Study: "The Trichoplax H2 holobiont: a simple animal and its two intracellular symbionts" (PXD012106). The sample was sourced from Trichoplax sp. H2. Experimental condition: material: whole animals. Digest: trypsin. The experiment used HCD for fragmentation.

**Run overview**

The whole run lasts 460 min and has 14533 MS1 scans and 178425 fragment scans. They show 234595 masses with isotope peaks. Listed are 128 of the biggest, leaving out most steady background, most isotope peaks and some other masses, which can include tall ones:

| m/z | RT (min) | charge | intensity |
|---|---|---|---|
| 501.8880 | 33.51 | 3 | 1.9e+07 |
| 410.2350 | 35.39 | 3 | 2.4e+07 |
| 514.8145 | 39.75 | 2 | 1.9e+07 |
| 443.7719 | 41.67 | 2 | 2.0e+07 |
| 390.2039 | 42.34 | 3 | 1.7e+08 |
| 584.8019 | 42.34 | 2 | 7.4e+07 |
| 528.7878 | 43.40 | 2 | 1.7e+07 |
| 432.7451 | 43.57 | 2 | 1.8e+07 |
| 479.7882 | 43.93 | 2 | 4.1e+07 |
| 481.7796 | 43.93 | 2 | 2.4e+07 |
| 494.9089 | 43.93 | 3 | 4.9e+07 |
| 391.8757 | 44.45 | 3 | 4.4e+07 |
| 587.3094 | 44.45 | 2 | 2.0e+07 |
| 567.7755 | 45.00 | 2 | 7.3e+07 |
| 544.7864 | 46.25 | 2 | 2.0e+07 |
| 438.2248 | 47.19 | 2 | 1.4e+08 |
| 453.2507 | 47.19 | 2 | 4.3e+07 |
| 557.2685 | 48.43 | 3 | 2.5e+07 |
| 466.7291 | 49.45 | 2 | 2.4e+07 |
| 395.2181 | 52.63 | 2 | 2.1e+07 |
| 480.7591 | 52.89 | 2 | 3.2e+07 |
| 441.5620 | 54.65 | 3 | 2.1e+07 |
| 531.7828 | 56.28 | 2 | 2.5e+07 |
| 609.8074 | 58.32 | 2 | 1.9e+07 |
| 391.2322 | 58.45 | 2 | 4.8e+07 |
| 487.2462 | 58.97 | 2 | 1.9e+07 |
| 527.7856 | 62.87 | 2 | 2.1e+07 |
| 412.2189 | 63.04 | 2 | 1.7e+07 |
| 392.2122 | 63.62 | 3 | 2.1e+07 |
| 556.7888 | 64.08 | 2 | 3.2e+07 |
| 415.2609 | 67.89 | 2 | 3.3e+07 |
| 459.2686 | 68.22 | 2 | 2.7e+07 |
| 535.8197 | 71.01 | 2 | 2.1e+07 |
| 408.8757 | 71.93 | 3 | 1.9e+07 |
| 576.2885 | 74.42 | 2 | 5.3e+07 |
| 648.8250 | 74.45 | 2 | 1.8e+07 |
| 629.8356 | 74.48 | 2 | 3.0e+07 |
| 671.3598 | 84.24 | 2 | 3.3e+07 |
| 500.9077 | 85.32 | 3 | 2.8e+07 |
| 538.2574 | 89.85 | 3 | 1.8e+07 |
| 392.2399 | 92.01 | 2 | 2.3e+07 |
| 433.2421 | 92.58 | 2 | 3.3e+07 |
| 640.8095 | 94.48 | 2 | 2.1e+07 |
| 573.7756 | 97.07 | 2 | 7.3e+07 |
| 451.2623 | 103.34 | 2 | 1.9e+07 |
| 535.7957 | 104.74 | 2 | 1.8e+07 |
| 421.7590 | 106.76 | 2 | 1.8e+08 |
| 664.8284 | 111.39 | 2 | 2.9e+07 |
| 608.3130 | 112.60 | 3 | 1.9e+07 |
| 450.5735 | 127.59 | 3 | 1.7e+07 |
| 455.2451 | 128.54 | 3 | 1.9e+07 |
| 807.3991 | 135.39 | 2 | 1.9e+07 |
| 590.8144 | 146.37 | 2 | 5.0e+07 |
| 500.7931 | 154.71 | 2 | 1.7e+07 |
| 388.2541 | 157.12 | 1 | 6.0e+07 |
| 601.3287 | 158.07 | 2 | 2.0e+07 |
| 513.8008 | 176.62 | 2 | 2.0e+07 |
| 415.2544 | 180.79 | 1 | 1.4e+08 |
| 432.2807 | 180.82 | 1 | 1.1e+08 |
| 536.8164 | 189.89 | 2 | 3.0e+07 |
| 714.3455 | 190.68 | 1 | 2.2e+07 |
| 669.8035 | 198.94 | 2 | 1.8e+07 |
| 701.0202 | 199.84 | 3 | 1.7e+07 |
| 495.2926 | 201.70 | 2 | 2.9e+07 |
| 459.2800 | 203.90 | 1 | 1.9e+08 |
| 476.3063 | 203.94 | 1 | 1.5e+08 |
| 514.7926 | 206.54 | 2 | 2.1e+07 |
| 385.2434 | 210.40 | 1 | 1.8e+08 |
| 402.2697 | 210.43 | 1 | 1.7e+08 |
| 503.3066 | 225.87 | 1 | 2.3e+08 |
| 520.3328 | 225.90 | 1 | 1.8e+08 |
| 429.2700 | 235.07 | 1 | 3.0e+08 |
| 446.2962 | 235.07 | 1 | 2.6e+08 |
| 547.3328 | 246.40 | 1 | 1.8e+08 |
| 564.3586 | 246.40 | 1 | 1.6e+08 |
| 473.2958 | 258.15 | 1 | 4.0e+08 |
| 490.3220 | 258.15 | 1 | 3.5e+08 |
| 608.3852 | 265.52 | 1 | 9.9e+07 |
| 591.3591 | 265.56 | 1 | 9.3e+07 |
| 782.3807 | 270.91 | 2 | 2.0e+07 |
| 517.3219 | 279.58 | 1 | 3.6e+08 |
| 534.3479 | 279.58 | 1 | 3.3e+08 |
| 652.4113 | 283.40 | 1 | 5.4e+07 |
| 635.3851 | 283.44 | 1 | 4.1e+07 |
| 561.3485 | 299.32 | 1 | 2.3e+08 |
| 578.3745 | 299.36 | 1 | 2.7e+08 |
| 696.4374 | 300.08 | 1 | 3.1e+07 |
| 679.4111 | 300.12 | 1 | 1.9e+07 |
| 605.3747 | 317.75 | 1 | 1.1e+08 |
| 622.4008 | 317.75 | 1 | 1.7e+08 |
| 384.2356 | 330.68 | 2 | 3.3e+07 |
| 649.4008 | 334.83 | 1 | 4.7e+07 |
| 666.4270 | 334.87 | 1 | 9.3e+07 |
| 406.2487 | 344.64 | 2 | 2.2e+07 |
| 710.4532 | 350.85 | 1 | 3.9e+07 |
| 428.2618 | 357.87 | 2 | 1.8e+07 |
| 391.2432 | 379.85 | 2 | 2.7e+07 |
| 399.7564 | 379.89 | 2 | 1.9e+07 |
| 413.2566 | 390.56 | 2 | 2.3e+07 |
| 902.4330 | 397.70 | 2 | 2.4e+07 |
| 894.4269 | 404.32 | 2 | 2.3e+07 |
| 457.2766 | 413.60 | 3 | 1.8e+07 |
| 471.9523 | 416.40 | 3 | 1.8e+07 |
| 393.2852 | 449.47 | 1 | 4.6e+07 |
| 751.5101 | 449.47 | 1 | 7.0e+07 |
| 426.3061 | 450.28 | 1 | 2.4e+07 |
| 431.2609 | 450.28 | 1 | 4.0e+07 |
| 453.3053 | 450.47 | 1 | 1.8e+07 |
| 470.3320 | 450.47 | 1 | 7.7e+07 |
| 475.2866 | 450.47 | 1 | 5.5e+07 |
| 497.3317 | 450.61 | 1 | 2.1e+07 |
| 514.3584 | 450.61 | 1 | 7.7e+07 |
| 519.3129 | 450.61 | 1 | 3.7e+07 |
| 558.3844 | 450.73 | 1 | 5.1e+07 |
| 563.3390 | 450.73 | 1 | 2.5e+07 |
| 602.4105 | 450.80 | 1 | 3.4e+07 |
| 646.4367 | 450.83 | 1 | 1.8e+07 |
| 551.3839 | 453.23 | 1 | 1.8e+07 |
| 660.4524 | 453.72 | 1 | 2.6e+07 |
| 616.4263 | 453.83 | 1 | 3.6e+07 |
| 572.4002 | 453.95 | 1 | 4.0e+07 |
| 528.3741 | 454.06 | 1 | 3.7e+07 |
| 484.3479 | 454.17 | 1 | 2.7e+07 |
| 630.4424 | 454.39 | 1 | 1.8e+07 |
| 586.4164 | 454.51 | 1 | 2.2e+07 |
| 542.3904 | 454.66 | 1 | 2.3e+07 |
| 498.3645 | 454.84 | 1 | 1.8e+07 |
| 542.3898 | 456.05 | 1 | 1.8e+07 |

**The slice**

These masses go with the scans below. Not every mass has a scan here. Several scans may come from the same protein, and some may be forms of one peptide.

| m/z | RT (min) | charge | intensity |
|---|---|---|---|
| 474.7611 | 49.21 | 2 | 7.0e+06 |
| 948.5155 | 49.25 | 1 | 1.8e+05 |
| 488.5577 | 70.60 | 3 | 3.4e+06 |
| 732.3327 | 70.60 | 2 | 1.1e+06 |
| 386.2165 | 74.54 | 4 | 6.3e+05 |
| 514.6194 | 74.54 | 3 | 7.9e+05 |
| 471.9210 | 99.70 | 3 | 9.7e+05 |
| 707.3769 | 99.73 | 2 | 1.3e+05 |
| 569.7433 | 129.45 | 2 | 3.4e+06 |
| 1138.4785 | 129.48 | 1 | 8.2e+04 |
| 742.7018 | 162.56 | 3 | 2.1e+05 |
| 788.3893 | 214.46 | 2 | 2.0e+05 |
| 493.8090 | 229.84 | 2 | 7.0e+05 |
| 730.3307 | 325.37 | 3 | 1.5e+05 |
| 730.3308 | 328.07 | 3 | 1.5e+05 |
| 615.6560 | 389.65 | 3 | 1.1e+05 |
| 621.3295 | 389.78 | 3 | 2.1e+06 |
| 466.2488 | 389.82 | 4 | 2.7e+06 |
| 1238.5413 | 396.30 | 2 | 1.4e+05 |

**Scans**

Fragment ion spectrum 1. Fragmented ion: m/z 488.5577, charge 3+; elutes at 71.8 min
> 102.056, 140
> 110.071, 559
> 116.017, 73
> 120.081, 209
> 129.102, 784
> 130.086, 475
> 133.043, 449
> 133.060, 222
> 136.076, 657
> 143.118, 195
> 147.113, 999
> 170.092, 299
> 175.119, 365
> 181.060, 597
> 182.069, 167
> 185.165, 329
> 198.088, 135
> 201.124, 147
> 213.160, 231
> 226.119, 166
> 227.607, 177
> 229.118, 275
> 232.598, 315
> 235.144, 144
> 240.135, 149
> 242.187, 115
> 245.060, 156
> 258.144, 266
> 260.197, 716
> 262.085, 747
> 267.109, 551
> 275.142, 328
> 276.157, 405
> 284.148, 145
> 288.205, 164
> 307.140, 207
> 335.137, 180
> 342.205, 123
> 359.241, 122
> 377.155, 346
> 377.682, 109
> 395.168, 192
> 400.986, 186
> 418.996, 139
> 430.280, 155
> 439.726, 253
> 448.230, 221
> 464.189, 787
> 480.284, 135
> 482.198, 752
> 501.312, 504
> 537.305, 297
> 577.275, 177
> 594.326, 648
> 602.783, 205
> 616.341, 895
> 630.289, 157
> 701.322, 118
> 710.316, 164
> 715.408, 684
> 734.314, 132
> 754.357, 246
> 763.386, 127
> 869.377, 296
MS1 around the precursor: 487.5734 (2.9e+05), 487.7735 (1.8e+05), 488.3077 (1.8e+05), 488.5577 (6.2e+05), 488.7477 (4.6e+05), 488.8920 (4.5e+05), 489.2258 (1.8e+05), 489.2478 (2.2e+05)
Proposed sequence: HEQSIDC(cam)GGGYIK
Assignment confidence: almost certain, 99%
Identified fragments:
147.11 → y1
464.19 → b8^2
129.10 → y1-H2O
482.20 → b4
260.20 → y2
136.08 → immonium Y
594.33 → y6
110.07 → immonium H
267.11 → b2
130.09 → y1-NH3
133.04 → immonium C(cam)
377.16 → b3-H2O
232.60 → b4-H2O^2
537.31 → y5
869.38 → y8
229.12 → int. ID
754.36 → y7
395.17 → b3
335.14 → int. GGGY
577.28 → b5-H2O
710.32 → b6
201.12 → int. SI
102.06 → immonium E
198.09 → b3^2
480.28 → y4
242.19 → y2-H2O
377.68 → y7^2
Looks chimeric with: NM(ox)VDAAAIR (2+), giving y1 175.12, b2 262.09, y2 288.21, y3 359.24, y4 430.28, y5 501.31, y6 616.34, y7 715.41

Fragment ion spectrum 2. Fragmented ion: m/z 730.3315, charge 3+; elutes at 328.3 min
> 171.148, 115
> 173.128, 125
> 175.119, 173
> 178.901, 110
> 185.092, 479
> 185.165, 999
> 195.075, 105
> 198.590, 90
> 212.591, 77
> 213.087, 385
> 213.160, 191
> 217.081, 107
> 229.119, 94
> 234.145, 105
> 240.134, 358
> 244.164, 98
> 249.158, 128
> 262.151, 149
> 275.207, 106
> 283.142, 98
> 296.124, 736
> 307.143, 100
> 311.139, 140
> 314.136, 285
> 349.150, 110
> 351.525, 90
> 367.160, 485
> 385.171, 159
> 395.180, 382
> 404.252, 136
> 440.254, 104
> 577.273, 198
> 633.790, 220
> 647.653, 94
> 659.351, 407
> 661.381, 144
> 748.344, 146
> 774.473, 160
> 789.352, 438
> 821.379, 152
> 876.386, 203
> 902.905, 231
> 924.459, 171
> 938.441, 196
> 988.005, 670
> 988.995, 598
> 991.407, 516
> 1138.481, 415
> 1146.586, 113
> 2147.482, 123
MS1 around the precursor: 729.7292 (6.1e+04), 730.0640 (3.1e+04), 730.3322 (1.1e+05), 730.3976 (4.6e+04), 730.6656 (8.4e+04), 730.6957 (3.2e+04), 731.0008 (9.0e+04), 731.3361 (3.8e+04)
Proposed sequence: DPTAYFVEKFDSPDWESR
Assignment confidence: almost certain, 99%
Identified fragments:
296.12 → b3-H2O
991.41 → y8
367.16 → b4-H2O
185.09 → a2
789.35 → y6
1138.48 → y9
213.09 → b2
395.18 → y6^2
314.14 → b3
902.91 → y14^2
633.79 → y10^2
876.39 → y7
577.27 → y4
938.44 → y15^2
175.12 → y1
385.17 → b4
821.38 → y13^2
262.15 → y2
311.14 → int. YF
217.08 → int. ES
195.08 → b2-H2O
283.14 → int. YF-CO
229.12 → int. VE

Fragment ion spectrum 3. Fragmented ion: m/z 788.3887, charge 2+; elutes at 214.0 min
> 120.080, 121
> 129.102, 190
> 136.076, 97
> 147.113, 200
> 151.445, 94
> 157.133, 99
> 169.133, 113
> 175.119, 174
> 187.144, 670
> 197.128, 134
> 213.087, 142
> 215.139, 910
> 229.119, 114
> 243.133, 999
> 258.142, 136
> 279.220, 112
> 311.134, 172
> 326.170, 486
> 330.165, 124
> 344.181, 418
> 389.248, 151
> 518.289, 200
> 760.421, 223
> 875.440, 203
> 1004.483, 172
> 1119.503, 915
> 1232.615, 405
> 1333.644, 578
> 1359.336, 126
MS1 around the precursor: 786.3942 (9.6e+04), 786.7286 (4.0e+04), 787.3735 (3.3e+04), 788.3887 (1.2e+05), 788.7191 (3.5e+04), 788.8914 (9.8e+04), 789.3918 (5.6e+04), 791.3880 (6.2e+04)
Proposed sequence: LETLDEDELETIR
Assignment confidence: almost certain, 99%
Identified fragments:
243.13 → b2
1119.50 → y9
215.14 → a2
1333.64 → y11
326.17 → b3-H2O
344.18 → b3
1232.62 → y10
760.42 → y6
875.44 → y7
518.29 → y4
175.12 → y1
1004.48 → y8
389.25 → y3
330.17 → int. TLD
229.12 → int. LD

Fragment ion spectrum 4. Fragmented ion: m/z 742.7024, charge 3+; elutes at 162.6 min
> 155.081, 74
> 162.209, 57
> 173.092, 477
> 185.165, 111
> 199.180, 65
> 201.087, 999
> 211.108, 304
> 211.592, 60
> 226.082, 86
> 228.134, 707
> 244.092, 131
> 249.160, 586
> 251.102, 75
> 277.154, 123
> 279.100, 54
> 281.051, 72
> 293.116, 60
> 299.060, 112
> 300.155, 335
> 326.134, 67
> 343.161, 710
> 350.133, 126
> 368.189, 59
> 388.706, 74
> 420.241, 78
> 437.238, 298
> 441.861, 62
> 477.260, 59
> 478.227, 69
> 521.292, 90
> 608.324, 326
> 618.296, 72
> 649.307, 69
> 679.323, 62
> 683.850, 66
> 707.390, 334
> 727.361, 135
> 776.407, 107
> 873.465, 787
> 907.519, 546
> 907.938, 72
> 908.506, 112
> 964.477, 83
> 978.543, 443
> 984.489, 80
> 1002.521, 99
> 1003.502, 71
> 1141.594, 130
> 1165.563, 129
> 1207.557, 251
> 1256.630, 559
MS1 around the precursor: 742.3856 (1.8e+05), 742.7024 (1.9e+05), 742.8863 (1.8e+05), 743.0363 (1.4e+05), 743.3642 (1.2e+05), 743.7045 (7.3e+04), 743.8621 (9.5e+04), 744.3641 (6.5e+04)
Proposed sequence: AEVINYSGNIYEPPTTDSKK
Assignment confidence: highly likely, 90%
Identified fragments:
201.09 → b2
873.47 → y8
173.09 → a2
300.16 → b3
437.24 → y8^2
1207.56 → b11-NH3
1165.56 → y10
776.41 → y7
1002.52 → y9
984.49 → y9-H2O
388.71 → y7^2
478.23 → int. INYS
477.26 → y4

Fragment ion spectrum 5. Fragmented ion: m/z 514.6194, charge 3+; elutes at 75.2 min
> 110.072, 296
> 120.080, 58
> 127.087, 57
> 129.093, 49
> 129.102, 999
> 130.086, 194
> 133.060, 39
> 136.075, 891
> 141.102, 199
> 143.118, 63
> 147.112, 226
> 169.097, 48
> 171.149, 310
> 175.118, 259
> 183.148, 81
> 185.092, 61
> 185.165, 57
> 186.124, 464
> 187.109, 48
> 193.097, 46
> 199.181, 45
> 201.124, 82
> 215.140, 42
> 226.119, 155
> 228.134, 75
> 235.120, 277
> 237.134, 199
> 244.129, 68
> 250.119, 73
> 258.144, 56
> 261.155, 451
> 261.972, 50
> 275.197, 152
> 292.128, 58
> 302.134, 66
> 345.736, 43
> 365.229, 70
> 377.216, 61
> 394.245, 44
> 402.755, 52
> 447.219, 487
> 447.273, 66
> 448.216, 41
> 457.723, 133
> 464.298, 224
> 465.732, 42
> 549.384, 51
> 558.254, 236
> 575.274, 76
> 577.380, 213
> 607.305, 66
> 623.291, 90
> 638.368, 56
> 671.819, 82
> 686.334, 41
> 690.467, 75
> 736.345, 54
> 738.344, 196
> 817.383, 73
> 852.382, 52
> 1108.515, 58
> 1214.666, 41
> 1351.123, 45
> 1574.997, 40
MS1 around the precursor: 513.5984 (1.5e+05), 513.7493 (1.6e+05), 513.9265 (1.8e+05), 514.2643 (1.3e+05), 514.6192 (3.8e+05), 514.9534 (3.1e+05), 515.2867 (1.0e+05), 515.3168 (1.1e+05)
Proposed sequence: KVHVILNYQGENK
Assignment confidence: almost certain, 99%
Identified fragments:
129.10 → y1-H2O
136.08 → immonium Y
447.22 → y4
261.16 → y2
110.07 → immonium H
558.25 → y5-NH3
147.11 → y1
464.30 → b4
577.38 → b5
237.13 → int. VH
738.34 → y6
130.09 → y1-NH3
575.27 → y5
690.47 → b6
228.13 → int. LN
365.23 → b3
244.13 → y2-NH3
447.27 → b4-NH3
292.13 → int. YQ
852.38 → y7
402.76 → b7^2
549.38 → a5
394.25 → b7-NH3^2
345.74 → b6^2

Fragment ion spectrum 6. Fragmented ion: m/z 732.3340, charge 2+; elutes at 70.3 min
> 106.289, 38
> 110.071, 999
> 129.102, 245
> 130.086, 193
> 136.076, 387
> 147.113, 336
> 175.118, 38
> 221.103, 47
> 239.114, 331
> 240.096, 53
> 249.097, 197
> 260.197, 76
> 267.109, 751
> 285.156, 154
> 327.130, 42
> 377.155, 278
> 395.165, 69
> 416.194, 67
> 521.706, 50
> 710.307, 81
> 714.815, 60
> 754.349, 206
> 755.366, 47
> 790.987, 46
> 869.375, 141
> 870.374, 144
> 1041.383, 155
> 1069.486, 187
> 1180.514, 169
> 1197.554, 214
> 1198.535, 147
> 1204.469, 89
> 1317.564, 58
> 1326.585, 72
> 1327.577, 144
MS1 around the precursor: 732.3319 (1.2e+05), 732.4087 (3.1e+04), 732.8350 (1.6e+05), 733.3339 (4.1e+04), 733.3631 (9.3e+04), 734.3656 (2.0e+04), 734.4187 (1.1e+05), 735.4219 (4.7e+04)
The same neutral mass as scan 1, at another charge, but 2 min earlier. Shared peaks include that scan's b2, b3, b6, y1, y2, y7 and y8.
Proposed sequence: HEQSIDC(cam)GGGYIK
Assignment confidence: almost certain, 99%
Identified fragments:
110.07 → immonium H
267.11 → b2
136.08 → immonium Y
147.11 → y1
239.11 → a2
377.16 → b3-H2O
129.10 → y1-H2O
1197.55 → y11
754.35 → y7
249.10 → b2-H2O
130.09 → y1-NH3
1069.49 → y10
1180.51 → y11-NH3
870.37 → y8 M+1
869.38 → y8
1204.47 → b11
710.31 → b6
260.20 → y2
1326.59 → y12
395.17 → b3
1317.56 → b12

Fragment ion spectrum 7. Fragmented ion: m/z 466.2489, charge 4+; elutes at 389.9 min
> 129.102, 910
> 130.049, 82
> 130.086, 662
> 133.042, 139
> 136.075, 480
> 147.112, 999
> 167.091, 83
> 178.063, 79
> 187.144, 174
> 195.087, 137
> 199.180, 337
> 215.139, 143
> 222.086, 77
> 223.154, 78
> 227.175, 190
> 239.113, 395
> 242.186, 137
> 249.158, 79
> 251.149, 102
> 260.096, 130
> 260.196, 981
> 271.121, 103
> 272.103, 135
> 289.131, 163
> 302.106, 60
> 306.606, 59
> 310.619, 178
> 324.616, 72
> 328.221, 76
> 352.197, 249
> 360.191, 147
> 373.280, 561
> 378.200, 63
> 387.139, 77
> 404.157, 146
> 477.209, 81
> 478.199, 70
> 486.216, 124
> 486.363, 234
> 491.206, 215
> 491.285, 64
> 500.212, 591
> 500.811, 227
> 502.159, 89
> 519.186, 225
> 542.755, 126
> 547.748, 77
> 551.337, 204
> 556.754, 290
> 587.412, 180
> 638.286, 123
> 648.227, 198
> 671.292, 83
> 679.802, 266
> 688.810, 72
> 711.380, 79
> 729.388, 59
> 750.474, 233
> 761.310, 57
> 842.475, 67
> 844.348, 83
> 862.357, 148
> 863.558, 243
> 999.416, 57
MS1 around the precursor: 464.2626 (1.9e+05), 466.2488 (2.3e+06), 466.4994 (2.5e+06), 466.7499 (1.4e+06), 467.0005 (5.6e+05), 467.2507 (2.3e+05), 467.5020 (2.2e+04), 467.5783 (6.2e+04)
Proposed sequence: C(cam)KDDELTHLYTLILK
Assignment confidence: almost certain, 99%
Identified fragments:
147.11 → y1
260.20 → y2
129.10 → y1-H2O
130.09 → y1-NH3
500.21 → b8^2
373.28 → y3
136.08 → immonium Y
239.11 → int. TH
199.18 → int. LI-CO
556.75 → b9^2
679.80 → b11-H2O^2
352.20 → int. LTH
863.56 → y7
486.36 → y4
750.47 → y6
500.81 → y8^2
519.19 → b4
491.21 → b8-H2O^2
551.34 → y9^2
648.23 → b5
227.18 → int. LI
587.41 → y5
187.14 → y3^2
289.13 → b2
862.36 → b7
360.19 → int. LYT-H2O
404.16 → b3
215.14 → int. LT
133.04 → a1
242.19 → y2-H2O
272.10 → b2-NH3
260.10 → b4^2
638.29 → b10^2
271.12 → b2-H2O
251.15 → int. HL
502.16 → b4-NH3
844.35 → b7-H2O
223.15 → int. HL-CO
547.75 → b9-H2O^2
328.22 → int. TLI
324.62 → b5^2
688.81 → b11^2
491.29 → int. LYTL
378.20 → int. LYT
999.42 → b8
761.31 → b6

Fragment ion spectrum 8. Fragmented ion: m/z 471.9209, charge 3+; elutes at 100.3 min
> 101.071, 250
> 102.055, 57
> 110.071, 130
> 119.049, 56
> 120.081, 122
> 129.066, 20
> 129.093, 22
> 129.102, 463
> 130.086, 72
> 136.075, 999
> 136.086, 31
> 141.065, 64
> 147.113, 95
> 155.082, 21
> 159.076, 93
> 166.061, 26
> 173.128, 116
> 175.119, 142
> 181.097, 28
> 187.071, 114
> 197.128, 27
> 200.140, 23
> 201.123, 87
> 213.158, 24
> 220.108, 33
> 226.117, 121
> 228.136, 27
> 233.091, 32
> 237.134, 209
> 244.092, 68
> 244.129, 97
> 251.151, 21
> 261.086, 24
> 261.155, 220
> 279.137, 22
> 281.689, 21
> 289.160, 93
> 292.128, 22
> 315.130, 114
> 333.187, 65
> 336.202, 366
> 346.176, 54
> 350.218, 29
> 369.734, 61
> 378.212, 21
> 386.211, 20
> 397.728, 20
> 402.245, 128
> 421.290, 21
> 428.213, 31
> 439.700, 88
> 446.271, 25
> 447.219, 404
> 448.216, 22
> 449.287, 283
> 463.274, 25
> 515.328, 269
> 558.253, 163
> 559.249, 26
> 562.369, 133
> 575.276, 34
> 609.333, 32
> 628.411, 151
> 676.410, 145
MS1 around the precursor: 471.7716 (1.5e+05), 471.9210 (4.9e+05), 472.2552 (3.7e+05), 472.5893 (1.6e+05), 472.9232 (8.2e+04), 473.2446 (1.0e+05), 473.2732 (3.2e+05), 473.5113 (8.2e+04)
Against scan 5, the neutral mass is about 128.10 Da lighter. The peaks in common include scan 5's y1, y2, y4 and y5. Shifted by that mass, divided by the ion's charge: scan 5's b3 to 237.13 (b2 here), b4 to 336.20 (b3 here), b5 to 449.29 (b4 here), b6 to 562.37 (b5 here), b6^2 to 281.69 (b5^2 here).
Proposed sequence: VHVILNYQGENK
Assignment confidence: almost certain, 99%
Identified fragments:
136.08 → immonium Y
129.10 → y1-H2O
447.22 → y4
336.20 → b3
449.29 → b4
101.07 → immonium Q
261.16 → y2
237.13 → b2
558.25 → y5-NH3
676.41 → b6
562.37 → b5
110.07 → immonium H
244.13 → y2-NH3
147.11 → y1
130.09 → y1-NH3
244.09 → int. EN
102.06 → immonium E
575.28 → y5
350.22 → int. HVI
228.14 → int. LN
213.16 → int. VI
200.14 → int. LN-CO
292.13 → int. YQ
279.14 → y5-H2O^2
421.29 → a4
281.69 → b5^2
Looks chimeric with: ADQILINR (2+), giving y1 175.12, b2 187.07, y2 289.16, b3 315.13, y3 402.25, b4 428.21, y4 515.33, y5 628.41

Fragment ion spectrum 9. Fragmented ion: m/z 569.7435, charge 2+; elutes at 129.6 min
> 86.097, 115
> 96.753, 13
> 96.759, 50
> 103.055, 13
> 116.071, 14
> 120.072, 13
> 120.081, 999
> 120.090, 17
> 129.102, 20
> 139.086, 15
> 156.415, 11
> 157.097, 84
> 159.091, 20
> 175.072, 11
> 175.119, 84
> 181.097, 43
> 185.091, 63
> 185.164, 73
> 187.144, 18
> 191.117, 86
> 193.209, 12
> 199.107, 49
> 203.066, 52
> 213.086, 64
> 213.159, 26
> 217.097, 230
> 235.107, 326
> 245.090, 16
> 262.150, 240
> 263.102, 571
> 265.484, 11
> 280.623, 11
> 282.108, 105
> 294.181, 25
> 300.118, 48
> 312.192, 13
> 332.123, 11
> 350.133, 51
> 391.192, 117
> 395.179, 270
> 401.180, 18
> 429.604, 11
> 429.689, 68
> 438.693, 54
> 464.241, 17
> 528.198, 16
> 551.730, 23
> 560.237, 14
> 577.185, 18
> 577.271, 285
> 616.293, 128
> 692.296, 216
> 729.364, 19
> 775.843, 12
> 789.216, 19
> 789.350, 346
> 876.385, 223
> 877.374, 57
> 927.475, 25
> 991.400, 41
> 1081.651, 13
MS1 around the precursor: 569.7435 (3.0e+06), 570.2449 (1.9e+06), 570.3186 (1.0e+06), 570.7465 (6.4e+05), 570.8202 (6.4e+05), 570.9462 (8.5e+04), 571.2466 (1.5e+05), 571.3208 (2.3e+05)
Relative to scan 2, the neutral mass is about 1050.50 Da lighter. Recurring here: that scan's y1, y2, y4, y6, y6^2, y7 and y8.
Proposed sequence: FDSPDWESR
Assignment confidence: almost certain, 99%
Identified fragments:
120.08 → immonium F
263.10 → b2
789.35 → y6
235.11 → a2
577.27 → y4
395.18 → y6^2
262.15 → y2
876.39 → y7
692.30 → y5
391.19 → y3
282.11 → int. DSP-H2O
157.10 → int. SP-CO
175.12 → y1
429.69 → y7-H2O^2
213.09 → int. PD
185.09 → int. SP
438.69 → y7^2
203.07 → int. DS
350.13 → b3
300.12 → int. DSP
991.40 → y8
159.09 → immonium W
245.09 → b2-H2O
560.24 → y4-NH3
332.12 → b3-H2O
280.62 → y4-NH3^2
175.07 → int. DS-CO

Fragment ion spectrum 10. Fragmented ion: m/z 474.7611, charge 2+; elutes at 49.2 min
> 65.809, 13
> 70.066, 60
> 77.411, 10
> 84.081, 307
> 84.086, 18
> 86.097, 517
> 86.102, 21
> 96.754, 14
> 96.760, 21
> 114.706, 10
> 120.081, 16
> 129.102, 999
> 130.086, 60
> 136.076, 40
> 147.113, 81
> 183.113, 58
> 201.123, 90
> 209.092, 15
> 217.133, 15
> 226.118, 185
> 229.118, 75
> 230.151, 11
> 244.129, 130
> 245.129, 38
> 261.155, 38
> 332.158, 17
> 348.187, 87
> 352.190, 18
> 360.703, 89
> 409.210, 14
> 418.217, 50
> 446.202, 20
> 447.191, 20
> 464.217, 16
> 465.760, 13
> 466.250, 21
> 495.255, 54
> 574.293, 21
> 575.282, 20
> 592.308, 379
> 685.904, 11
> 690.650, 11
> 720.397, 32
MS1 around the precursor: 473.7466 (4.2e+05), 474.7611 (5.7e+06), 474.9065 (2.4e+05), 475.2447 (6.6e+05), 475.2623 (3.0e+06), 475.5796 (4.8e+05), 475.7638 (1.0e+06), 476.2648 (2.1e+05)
Proposed sequence: LDKPFSNK
Assignment confidence: almost certain, 99%
Identified fragments:
129.10 → y1-H2O
86.10 → immonium L/I
592.31 → y5
84.08 → immonium K-NH3
244.13 → y2-NH3
201.12 → a2
360.70 → y6^2
348.19 → y3
147.11 → y1
229.12 → b2
70.07 → immonium P
130.09 → y1-NH3
495.26 → y4
418.22 → y7^2
261.16 → y2
245.13 → int. PF
720.40 → y6
466.25 → parent-NH3^2
574.29 → y5-H2O
446.20 → int. PFSN
575.28 → y5-NH3
352.19 → y6-NH3^2
332.16 → int. PFS
120.08 → immonium F
217.13 → int. PF-CO
409.21 → y7-H2O^2
465.76 → parent-H2O^2

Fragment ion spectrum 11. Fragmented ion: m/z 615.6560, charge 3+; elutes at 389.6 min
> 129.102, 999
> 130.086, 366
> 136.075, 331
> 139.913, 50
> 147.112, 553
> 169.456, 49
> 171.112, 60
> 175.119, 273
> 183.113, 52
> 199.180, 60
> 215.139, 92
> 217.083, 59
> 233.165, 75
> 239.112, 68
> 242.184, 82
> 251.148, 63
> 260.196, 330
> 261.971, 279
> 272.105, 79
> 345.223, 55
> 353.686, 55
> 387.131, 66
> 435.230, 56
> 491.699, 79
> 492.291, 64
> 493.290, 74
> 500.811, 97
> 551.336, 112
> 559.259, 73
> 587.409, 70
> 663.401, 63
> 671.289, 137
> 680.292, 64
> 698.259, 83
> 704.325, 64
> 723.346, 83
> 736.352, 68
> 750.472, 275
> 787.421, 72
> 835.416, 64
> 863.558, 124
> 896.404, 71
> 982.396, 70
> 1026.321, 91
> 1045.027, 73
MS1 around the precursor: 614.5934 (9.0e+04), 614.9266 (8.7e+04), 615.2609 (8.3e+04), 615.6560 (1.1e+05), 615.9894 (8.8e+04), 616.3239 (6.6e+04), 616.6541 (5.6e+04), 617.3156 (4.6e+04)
Compared with scan 7, the neutral mass is about 17.02 Da lighter. Recurring here: scan 7's y1, y2, y5, y6, y7, y8^2 and y9^2. Moved by the same mass, divided by the ion's charge: that scan's b2 to 272.11, b3 to 387.13, b8 to 982.40, b8^2 to 491.70, b11^2 to 680.29.
Proposed sequence: C(pyrocam)KDDELTHLYTLILK
Assignment confidence: more likely than not, 75%
Other possibilities: none of these (less likely, 25%)
Identified fragments:
129.10 → y1-H2O
147.11 → y1
130.09 → y1-NH3
136.08 → immonium Y
260.20 → y2
750.47 → y6
671.29 → b11-H2O^2
863.56 → y7
551.34 → y9^2
500.81 → y8^2
215.14 → int. LT
242.18 → y2-H2O
272.11 → b2
491.70 → b8^2
787.42 → y13^2
587.41 → y5
982.40 → b8
239.11 → int. TH
387.13 → b3
680.29 → b11^2
492.29 → y8-NH3^2
251.15 → int. HL
663.40 → y11-H2O^2

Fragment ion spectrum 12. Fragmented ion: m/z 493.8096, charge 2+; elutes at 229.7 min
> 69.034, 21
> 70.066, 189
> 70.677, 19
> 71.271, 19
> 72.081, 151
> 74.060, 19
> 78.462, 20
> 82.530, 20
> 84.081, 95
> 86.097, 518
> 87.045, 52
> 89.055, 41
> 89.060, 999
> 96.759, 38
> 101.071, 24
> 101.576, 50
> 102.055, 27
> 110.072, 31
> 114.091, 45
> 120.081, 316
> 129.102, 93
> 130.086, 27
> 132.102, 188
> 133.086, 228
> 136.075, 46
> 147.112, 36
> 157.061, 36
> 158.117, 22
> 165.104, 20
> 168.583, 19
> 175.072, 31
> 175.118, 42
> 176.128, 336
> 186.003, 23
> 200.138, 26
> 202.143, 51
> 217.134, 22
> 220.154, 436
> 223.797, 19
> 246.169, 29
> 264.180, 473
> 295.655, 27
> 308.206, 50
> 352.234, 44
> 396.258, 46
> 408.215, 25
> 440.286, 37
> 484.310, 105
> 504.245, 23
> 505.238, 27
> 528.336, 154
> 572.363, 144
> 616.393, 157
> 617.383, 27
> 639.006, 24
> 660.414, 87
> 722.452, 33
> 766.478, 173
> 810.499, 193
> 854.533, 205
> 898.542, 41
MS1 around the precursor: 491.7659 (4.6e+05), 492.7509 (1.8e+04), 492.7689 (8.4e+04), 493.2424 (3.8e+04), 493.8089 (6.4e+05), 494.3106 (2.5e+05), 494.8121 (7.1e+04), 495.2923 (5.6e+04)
Proposed sequence: no peptide assigned

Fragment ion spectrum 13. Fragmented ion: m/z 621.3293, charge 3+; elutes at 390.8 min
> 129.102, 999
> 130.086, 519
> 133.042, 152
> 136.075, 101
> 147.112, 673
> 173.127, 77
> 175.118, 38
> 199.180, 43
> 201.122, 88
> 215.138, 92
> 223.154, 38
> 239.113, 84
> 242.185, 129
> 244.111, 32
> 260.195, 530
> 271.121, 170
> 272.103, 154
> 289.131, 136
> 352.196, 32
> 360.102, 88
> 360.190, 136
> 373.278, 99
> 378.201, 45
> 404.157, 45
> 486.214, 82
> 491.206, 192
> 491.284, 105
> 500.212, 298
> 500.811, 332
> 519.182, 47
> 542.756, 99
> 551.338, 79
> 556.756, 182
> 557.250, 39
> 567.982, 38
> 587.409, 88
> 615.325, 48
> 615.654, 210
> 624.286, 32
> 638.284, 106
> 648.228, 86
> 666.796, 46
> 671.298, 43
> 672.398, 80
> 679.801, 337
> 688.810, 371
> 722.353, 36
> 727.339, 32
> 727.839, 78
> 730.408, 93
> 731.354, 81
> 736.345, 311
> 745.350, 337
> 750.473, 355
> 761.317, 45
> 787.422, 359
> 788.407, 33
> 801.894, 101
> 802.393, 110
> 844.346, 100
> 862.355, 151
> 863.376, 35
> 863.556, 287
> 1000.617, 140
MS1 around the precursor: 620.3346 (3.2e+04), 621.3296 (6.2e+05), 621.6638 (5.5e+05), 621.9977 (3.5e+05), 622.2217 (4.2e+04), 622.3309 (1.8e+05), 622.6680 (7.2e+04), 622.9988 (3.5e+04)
Same neutral mass as scan 7, in a different charge state. The peaks in common include scan 7's y1, y2, y3, y5, y6, y7, y8^2 and y9^2.
Proposed sequence: C(cam)KDDELTHLYTLILK
Assignment confidence: almost certain, 99%
Identified fragments:
129.10 → y1-H2O
147.11 → y1
260.20 → y2
130.09 → y1-NH3
688.81 → b11^2
787.42 → y13^2
750.47 → y6
679.80 → b11-H2O^2
745.35 → b12^2
500.81 → y8^2
736.35 → b12-H2O^2
500.21 → b8^2
863.56 → y7
615.65 → parent-NH3^3
491.21 → b8-H2O^2
556.76 → b9^2
271.12 → b2-H2O
272.10 → b2-NH3
133.04 → a1
862.36 → b7
1000.62 → y8
360.19 → int. LYT-H2O
289.13 → b2
242.19 → y2-H2O
802.39 → b13^2 M+1
638.28 → b10^2
491.28 → int. LYTL
136.08 → immonium Y
801.89 → b13^2
844.35 → b7-H2O
373.28 → y3
215.14 → int. LT
360.10 → int. DDE
587.41 → y5
648.23 → b5
239.11 → int. TH
672.40 → y11^2
551.34 → y9^2
615.33 → parent-H2O^3
519.18 → b4
761.32 → b6
378.20 → int. LYT
404.16 → b3
567.98 → y14^3
352.20 → int. LTH

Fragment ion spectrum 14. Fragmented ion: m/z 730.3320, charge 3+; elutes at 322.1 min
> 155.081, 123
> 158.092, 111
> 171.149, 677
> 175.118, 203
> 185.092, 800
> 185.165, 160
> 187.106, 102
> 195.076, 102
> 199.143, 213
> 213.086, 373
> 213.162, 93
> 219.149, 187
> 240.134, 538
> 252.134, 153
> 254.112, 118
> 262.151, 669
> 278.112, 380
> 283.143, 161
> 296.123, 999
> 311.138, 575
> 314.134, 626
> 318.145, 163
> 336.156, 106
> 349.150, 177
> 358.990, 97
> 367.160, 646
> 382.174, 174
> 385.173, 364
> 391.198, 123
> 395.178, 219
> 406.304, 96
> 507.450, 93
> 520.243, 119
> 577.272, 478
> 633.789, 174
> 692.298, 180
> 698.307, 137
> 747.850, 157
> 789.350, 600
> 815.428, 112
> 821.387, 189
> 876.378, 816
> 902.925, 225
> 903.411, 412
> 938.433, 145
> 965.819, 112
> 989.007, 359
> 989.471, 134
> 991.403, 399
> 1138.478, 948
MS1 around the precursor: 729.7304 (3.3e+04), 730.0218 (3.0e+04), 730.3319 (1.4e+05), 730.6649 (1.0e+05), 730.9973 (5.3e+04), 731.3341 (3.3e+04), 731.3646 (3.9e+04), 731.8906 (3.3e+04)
Same precursor as scan 2, but 6 min earlier. Recurring here: that scan's y6, y6^2, y7, y8, y9, y10^2, y13^2 and y15^2.
Proposed sequence: DPTAYFVEKFDSPDWESR
Assignment confidence: almost certain, 99%
Identified fragments:
296.12 → b3-H2O
1138.48 → y9
876.38 → y7
185.09 → a2
262.15 → y2
367.16 → b4-H2O
314.13 → b3
789.35 → y6
311.14 → int. YF
577.27 → y4
991.40 → y8
213.09 → b2
385.17 → b4
395.18 → y6^2
175.12 → y1
821.39 → y13^2
692.30 → y5
633.79 → y10^2
382.17 → int. AYF
318.15 → int. TAY-H2O
283.14 → int. YF-CO
747.85 → y12^2
938.43 → y15^2
698.31 → y11^2
391.20 → y3
520.24 → int. EKFD
158.09 → y1-NH3
336.16 → int. TAY
195.08 → b2-H2O

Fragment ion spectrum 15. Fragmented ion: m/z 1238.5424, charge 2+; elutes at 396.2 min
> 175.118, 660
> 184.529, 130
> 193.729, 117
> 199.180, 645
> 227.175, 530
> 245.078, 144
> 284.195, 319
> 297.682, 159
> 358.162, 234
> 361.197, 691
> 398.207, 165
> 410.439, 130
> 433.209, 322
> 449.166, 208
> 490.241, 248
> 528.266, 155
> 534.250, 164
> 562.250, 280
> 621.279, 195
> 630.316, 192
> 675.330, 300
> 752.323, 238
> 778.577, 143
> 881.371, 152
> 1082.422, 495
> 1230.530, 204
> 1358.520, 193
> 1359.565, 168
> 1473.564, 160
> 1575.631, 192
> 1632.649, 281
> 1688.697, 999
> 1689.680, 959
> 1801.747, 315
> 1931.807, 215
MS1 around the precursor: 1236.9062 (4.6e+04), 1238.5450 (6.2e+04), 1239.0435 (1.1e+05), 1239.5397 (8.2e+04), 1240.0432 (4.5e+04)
Proposed sequence: IIGFDELGGTDEFSNEMMEWR
Assignment confidence: almost certain, 99%
Identified fragments:
1688.70 → y14
361.20 → y2
175.12 → y1
199.18 → a2
227.18 → b2
1082.42 → y8
433.21 → int. IGFD
284.20 → b3
1801.75 → y15
675.33 → b6
490.24 → y3
752.32 → y5
358.16 → int. DEL
449.17 → int. GFDE
621.28 → y4
1473.56 → y11
881.37 → y6
245.08 → int. DE

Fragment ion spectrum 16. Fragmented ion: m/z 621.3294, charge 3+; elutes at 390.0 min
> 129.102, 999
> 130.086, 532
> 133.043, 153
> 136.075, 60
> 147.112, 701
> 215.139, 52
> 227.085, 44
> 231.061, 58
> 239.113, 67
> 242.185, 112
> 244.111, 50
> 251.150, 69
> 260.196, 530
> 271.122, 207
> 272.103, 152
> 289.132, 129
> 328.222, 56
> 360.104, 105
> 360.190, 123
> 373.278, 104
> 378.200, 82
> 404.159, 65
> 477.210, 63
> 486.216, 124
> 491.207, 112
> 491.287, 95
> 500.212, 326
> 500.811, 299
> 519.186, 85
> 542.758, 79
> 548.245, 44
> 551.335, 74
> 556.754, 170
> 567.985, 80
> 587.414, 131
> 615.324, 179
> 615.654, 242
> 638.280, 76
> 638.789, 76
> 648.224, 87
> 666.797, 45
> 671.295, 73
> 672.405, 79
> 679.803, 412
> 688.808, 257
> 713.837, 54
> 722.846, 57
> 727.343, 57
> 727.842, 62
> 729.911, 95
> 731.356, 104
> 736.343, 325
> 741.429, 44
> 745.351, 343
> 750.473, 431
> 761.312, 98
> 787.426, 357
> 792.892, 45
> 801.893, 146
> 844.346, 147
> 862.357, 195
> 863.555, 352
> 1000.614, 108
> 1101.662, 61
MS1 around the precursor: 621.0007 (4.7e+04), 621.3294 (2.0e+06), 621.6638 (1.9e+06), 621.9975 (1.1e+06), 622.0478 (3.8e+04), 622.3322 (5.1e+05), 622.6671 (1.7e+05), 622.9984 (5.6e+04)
The same neutral mass as scan 7, at another charge and at about the same time. Recurring here: scan 7's y1, y2, y3, y5, y6, y7, y8^2 and y9^2.
Proposed sequence: C(cam)KDDELTHLYTLILK
Assignment confidence: almost certain, 99%
Identified fragments:
129.10 → y1-H2O
147.11 → y1
130.09 → y1-NH3
260.20 → y2
750.47 → y6
679.80 → b11-H2O^2
787.43 → y13^2
863.56 → y7
745.35 → b12^2
500.21 → b8^2
736.34 → b12-H2O^2
500.81 → y8^2
688.81 → b11^2
615.65 → parent-NH3^3
271.12 → b2-H2O
862.36 → b7
615.32 → parent-H2O^3
556.75 → b9^2
133.04 → a1
272.10 → b2-NH3
844.35 → b7-H2O
801.89 → b13^2
587.41 → y5
289.13 → b2
360.19 → int. LYT-H2O
242.19 → y2-H2O
491.21 → b8-H2O^2
1000.61 → y8
360.10 → int. DDE
373.28 → y3
761.31 → b6
491.29 → int. LYTL
729.91 → y12^2
648.22 → b5
519.19 → b4
378.20 → int. LYT
567.99 → y14^3
638.28 → b10^2
551.34 → y9^2
251.15 → int. HL
239.11 → int. TH
404.16 → b3
1101.66 → y9
136.08 → immonium Y
231.06 → int. DD
328.22 → int. TLI
215.14 → int. LT
792.89 → b13-H2O^2
548.25 → b9-NH3^2

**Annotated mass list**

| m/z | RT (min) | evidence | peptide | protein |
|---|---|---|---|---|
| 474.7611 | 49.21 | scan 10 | LDKPFSNK | Calreticulin (B3S3X6) |
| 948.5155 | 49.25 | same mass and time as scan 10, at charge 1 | LDKPFSNK | Calreticulin (B3S3X6) |
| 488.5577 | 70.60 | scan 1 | HEQSIDC(cam)GGGYIK | Calreticulin (B3S3X6) |
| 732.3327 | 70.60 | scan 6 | HEQSIDC(cam)GGGYIK | Calreticulin (B3S3X6) |
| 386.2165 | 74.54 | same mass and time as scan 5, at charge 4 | KVHVILNYQGENK | Calreticulin (B3S3X6) |
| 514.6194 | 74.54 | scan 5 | KVHVILNYQGENK | Calreticulin (B3S3X6) |
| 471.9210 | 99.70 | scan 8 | VHVILNYQGENK | Calreticulin (B3S3X6) |
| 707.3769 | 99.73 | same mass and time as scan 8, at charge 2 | VHVILNYQGENK | Calreticulin (B3S3X6) |
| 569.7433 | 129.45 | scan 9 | FDSPDWESR | Calreticulin (B3S3X6) |
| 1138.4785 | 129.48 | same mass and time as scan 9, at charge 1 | FDSPDWESR | Calreticulin (B3S3X6) |
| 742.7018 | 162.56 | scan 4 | AEVINYSGNIYEPPTTDSKK | Thioredoxin domain-containing protein 9 (B3RW97) |
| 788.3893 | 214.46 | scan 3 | LETLDEDELETIR | Thioredoxin domain-containing protein 9 (B3RW97) |
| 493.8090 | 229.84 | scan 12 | unknown | - |
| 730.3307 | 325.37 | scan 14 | DPTAYFVEKFDSPDWESR | Calreticulin (B3S3X6) |
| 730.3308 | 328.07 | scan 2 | DPTAYFVEKFDSPDWESR | Calreticulin (B3S3X6) |
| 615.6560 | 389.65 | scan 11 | C(pyrocam)KDDELTHLYTLILK (uncertain) | Calreticulin (B3S3X6), if the peptide is right |
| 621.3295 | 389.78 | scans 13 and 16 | C(cam)KDDELTHLYTLILK | Calreticulin (B3S3X6) |
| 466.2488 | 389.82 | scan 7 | C(cam)KDDELTHLYTLILK | Calreticulin (B3S3X6) |
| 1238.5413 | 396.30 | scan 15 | IIGFDELGGTDEFSNEMMEWR | Thioredoxin domain-containing protein 9 (B3RW97) |

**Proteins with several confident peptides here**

- Scans 1, 2, 5, 6, 7, 8, 9, 10, 13, 14 and 16: 7 peptides of Calreticulin (TRIADDRAFT_63359, B3S3X6, Trichoplax adhaerens). These scans cover residues 18-35, 80-87, 99-111, 143-155 and 163-177 of its 411 residues. Scan 11 may belong here too.
- Scans 3, 4 and 15: 3 peptides of Thioredoxin domain-containing protein 9 (TRIADDRAFT_56672, B3RW97, Trichoplax adhaerens). These scans cover residues 31-43, 153-173 and 177-196 of its 217 residues.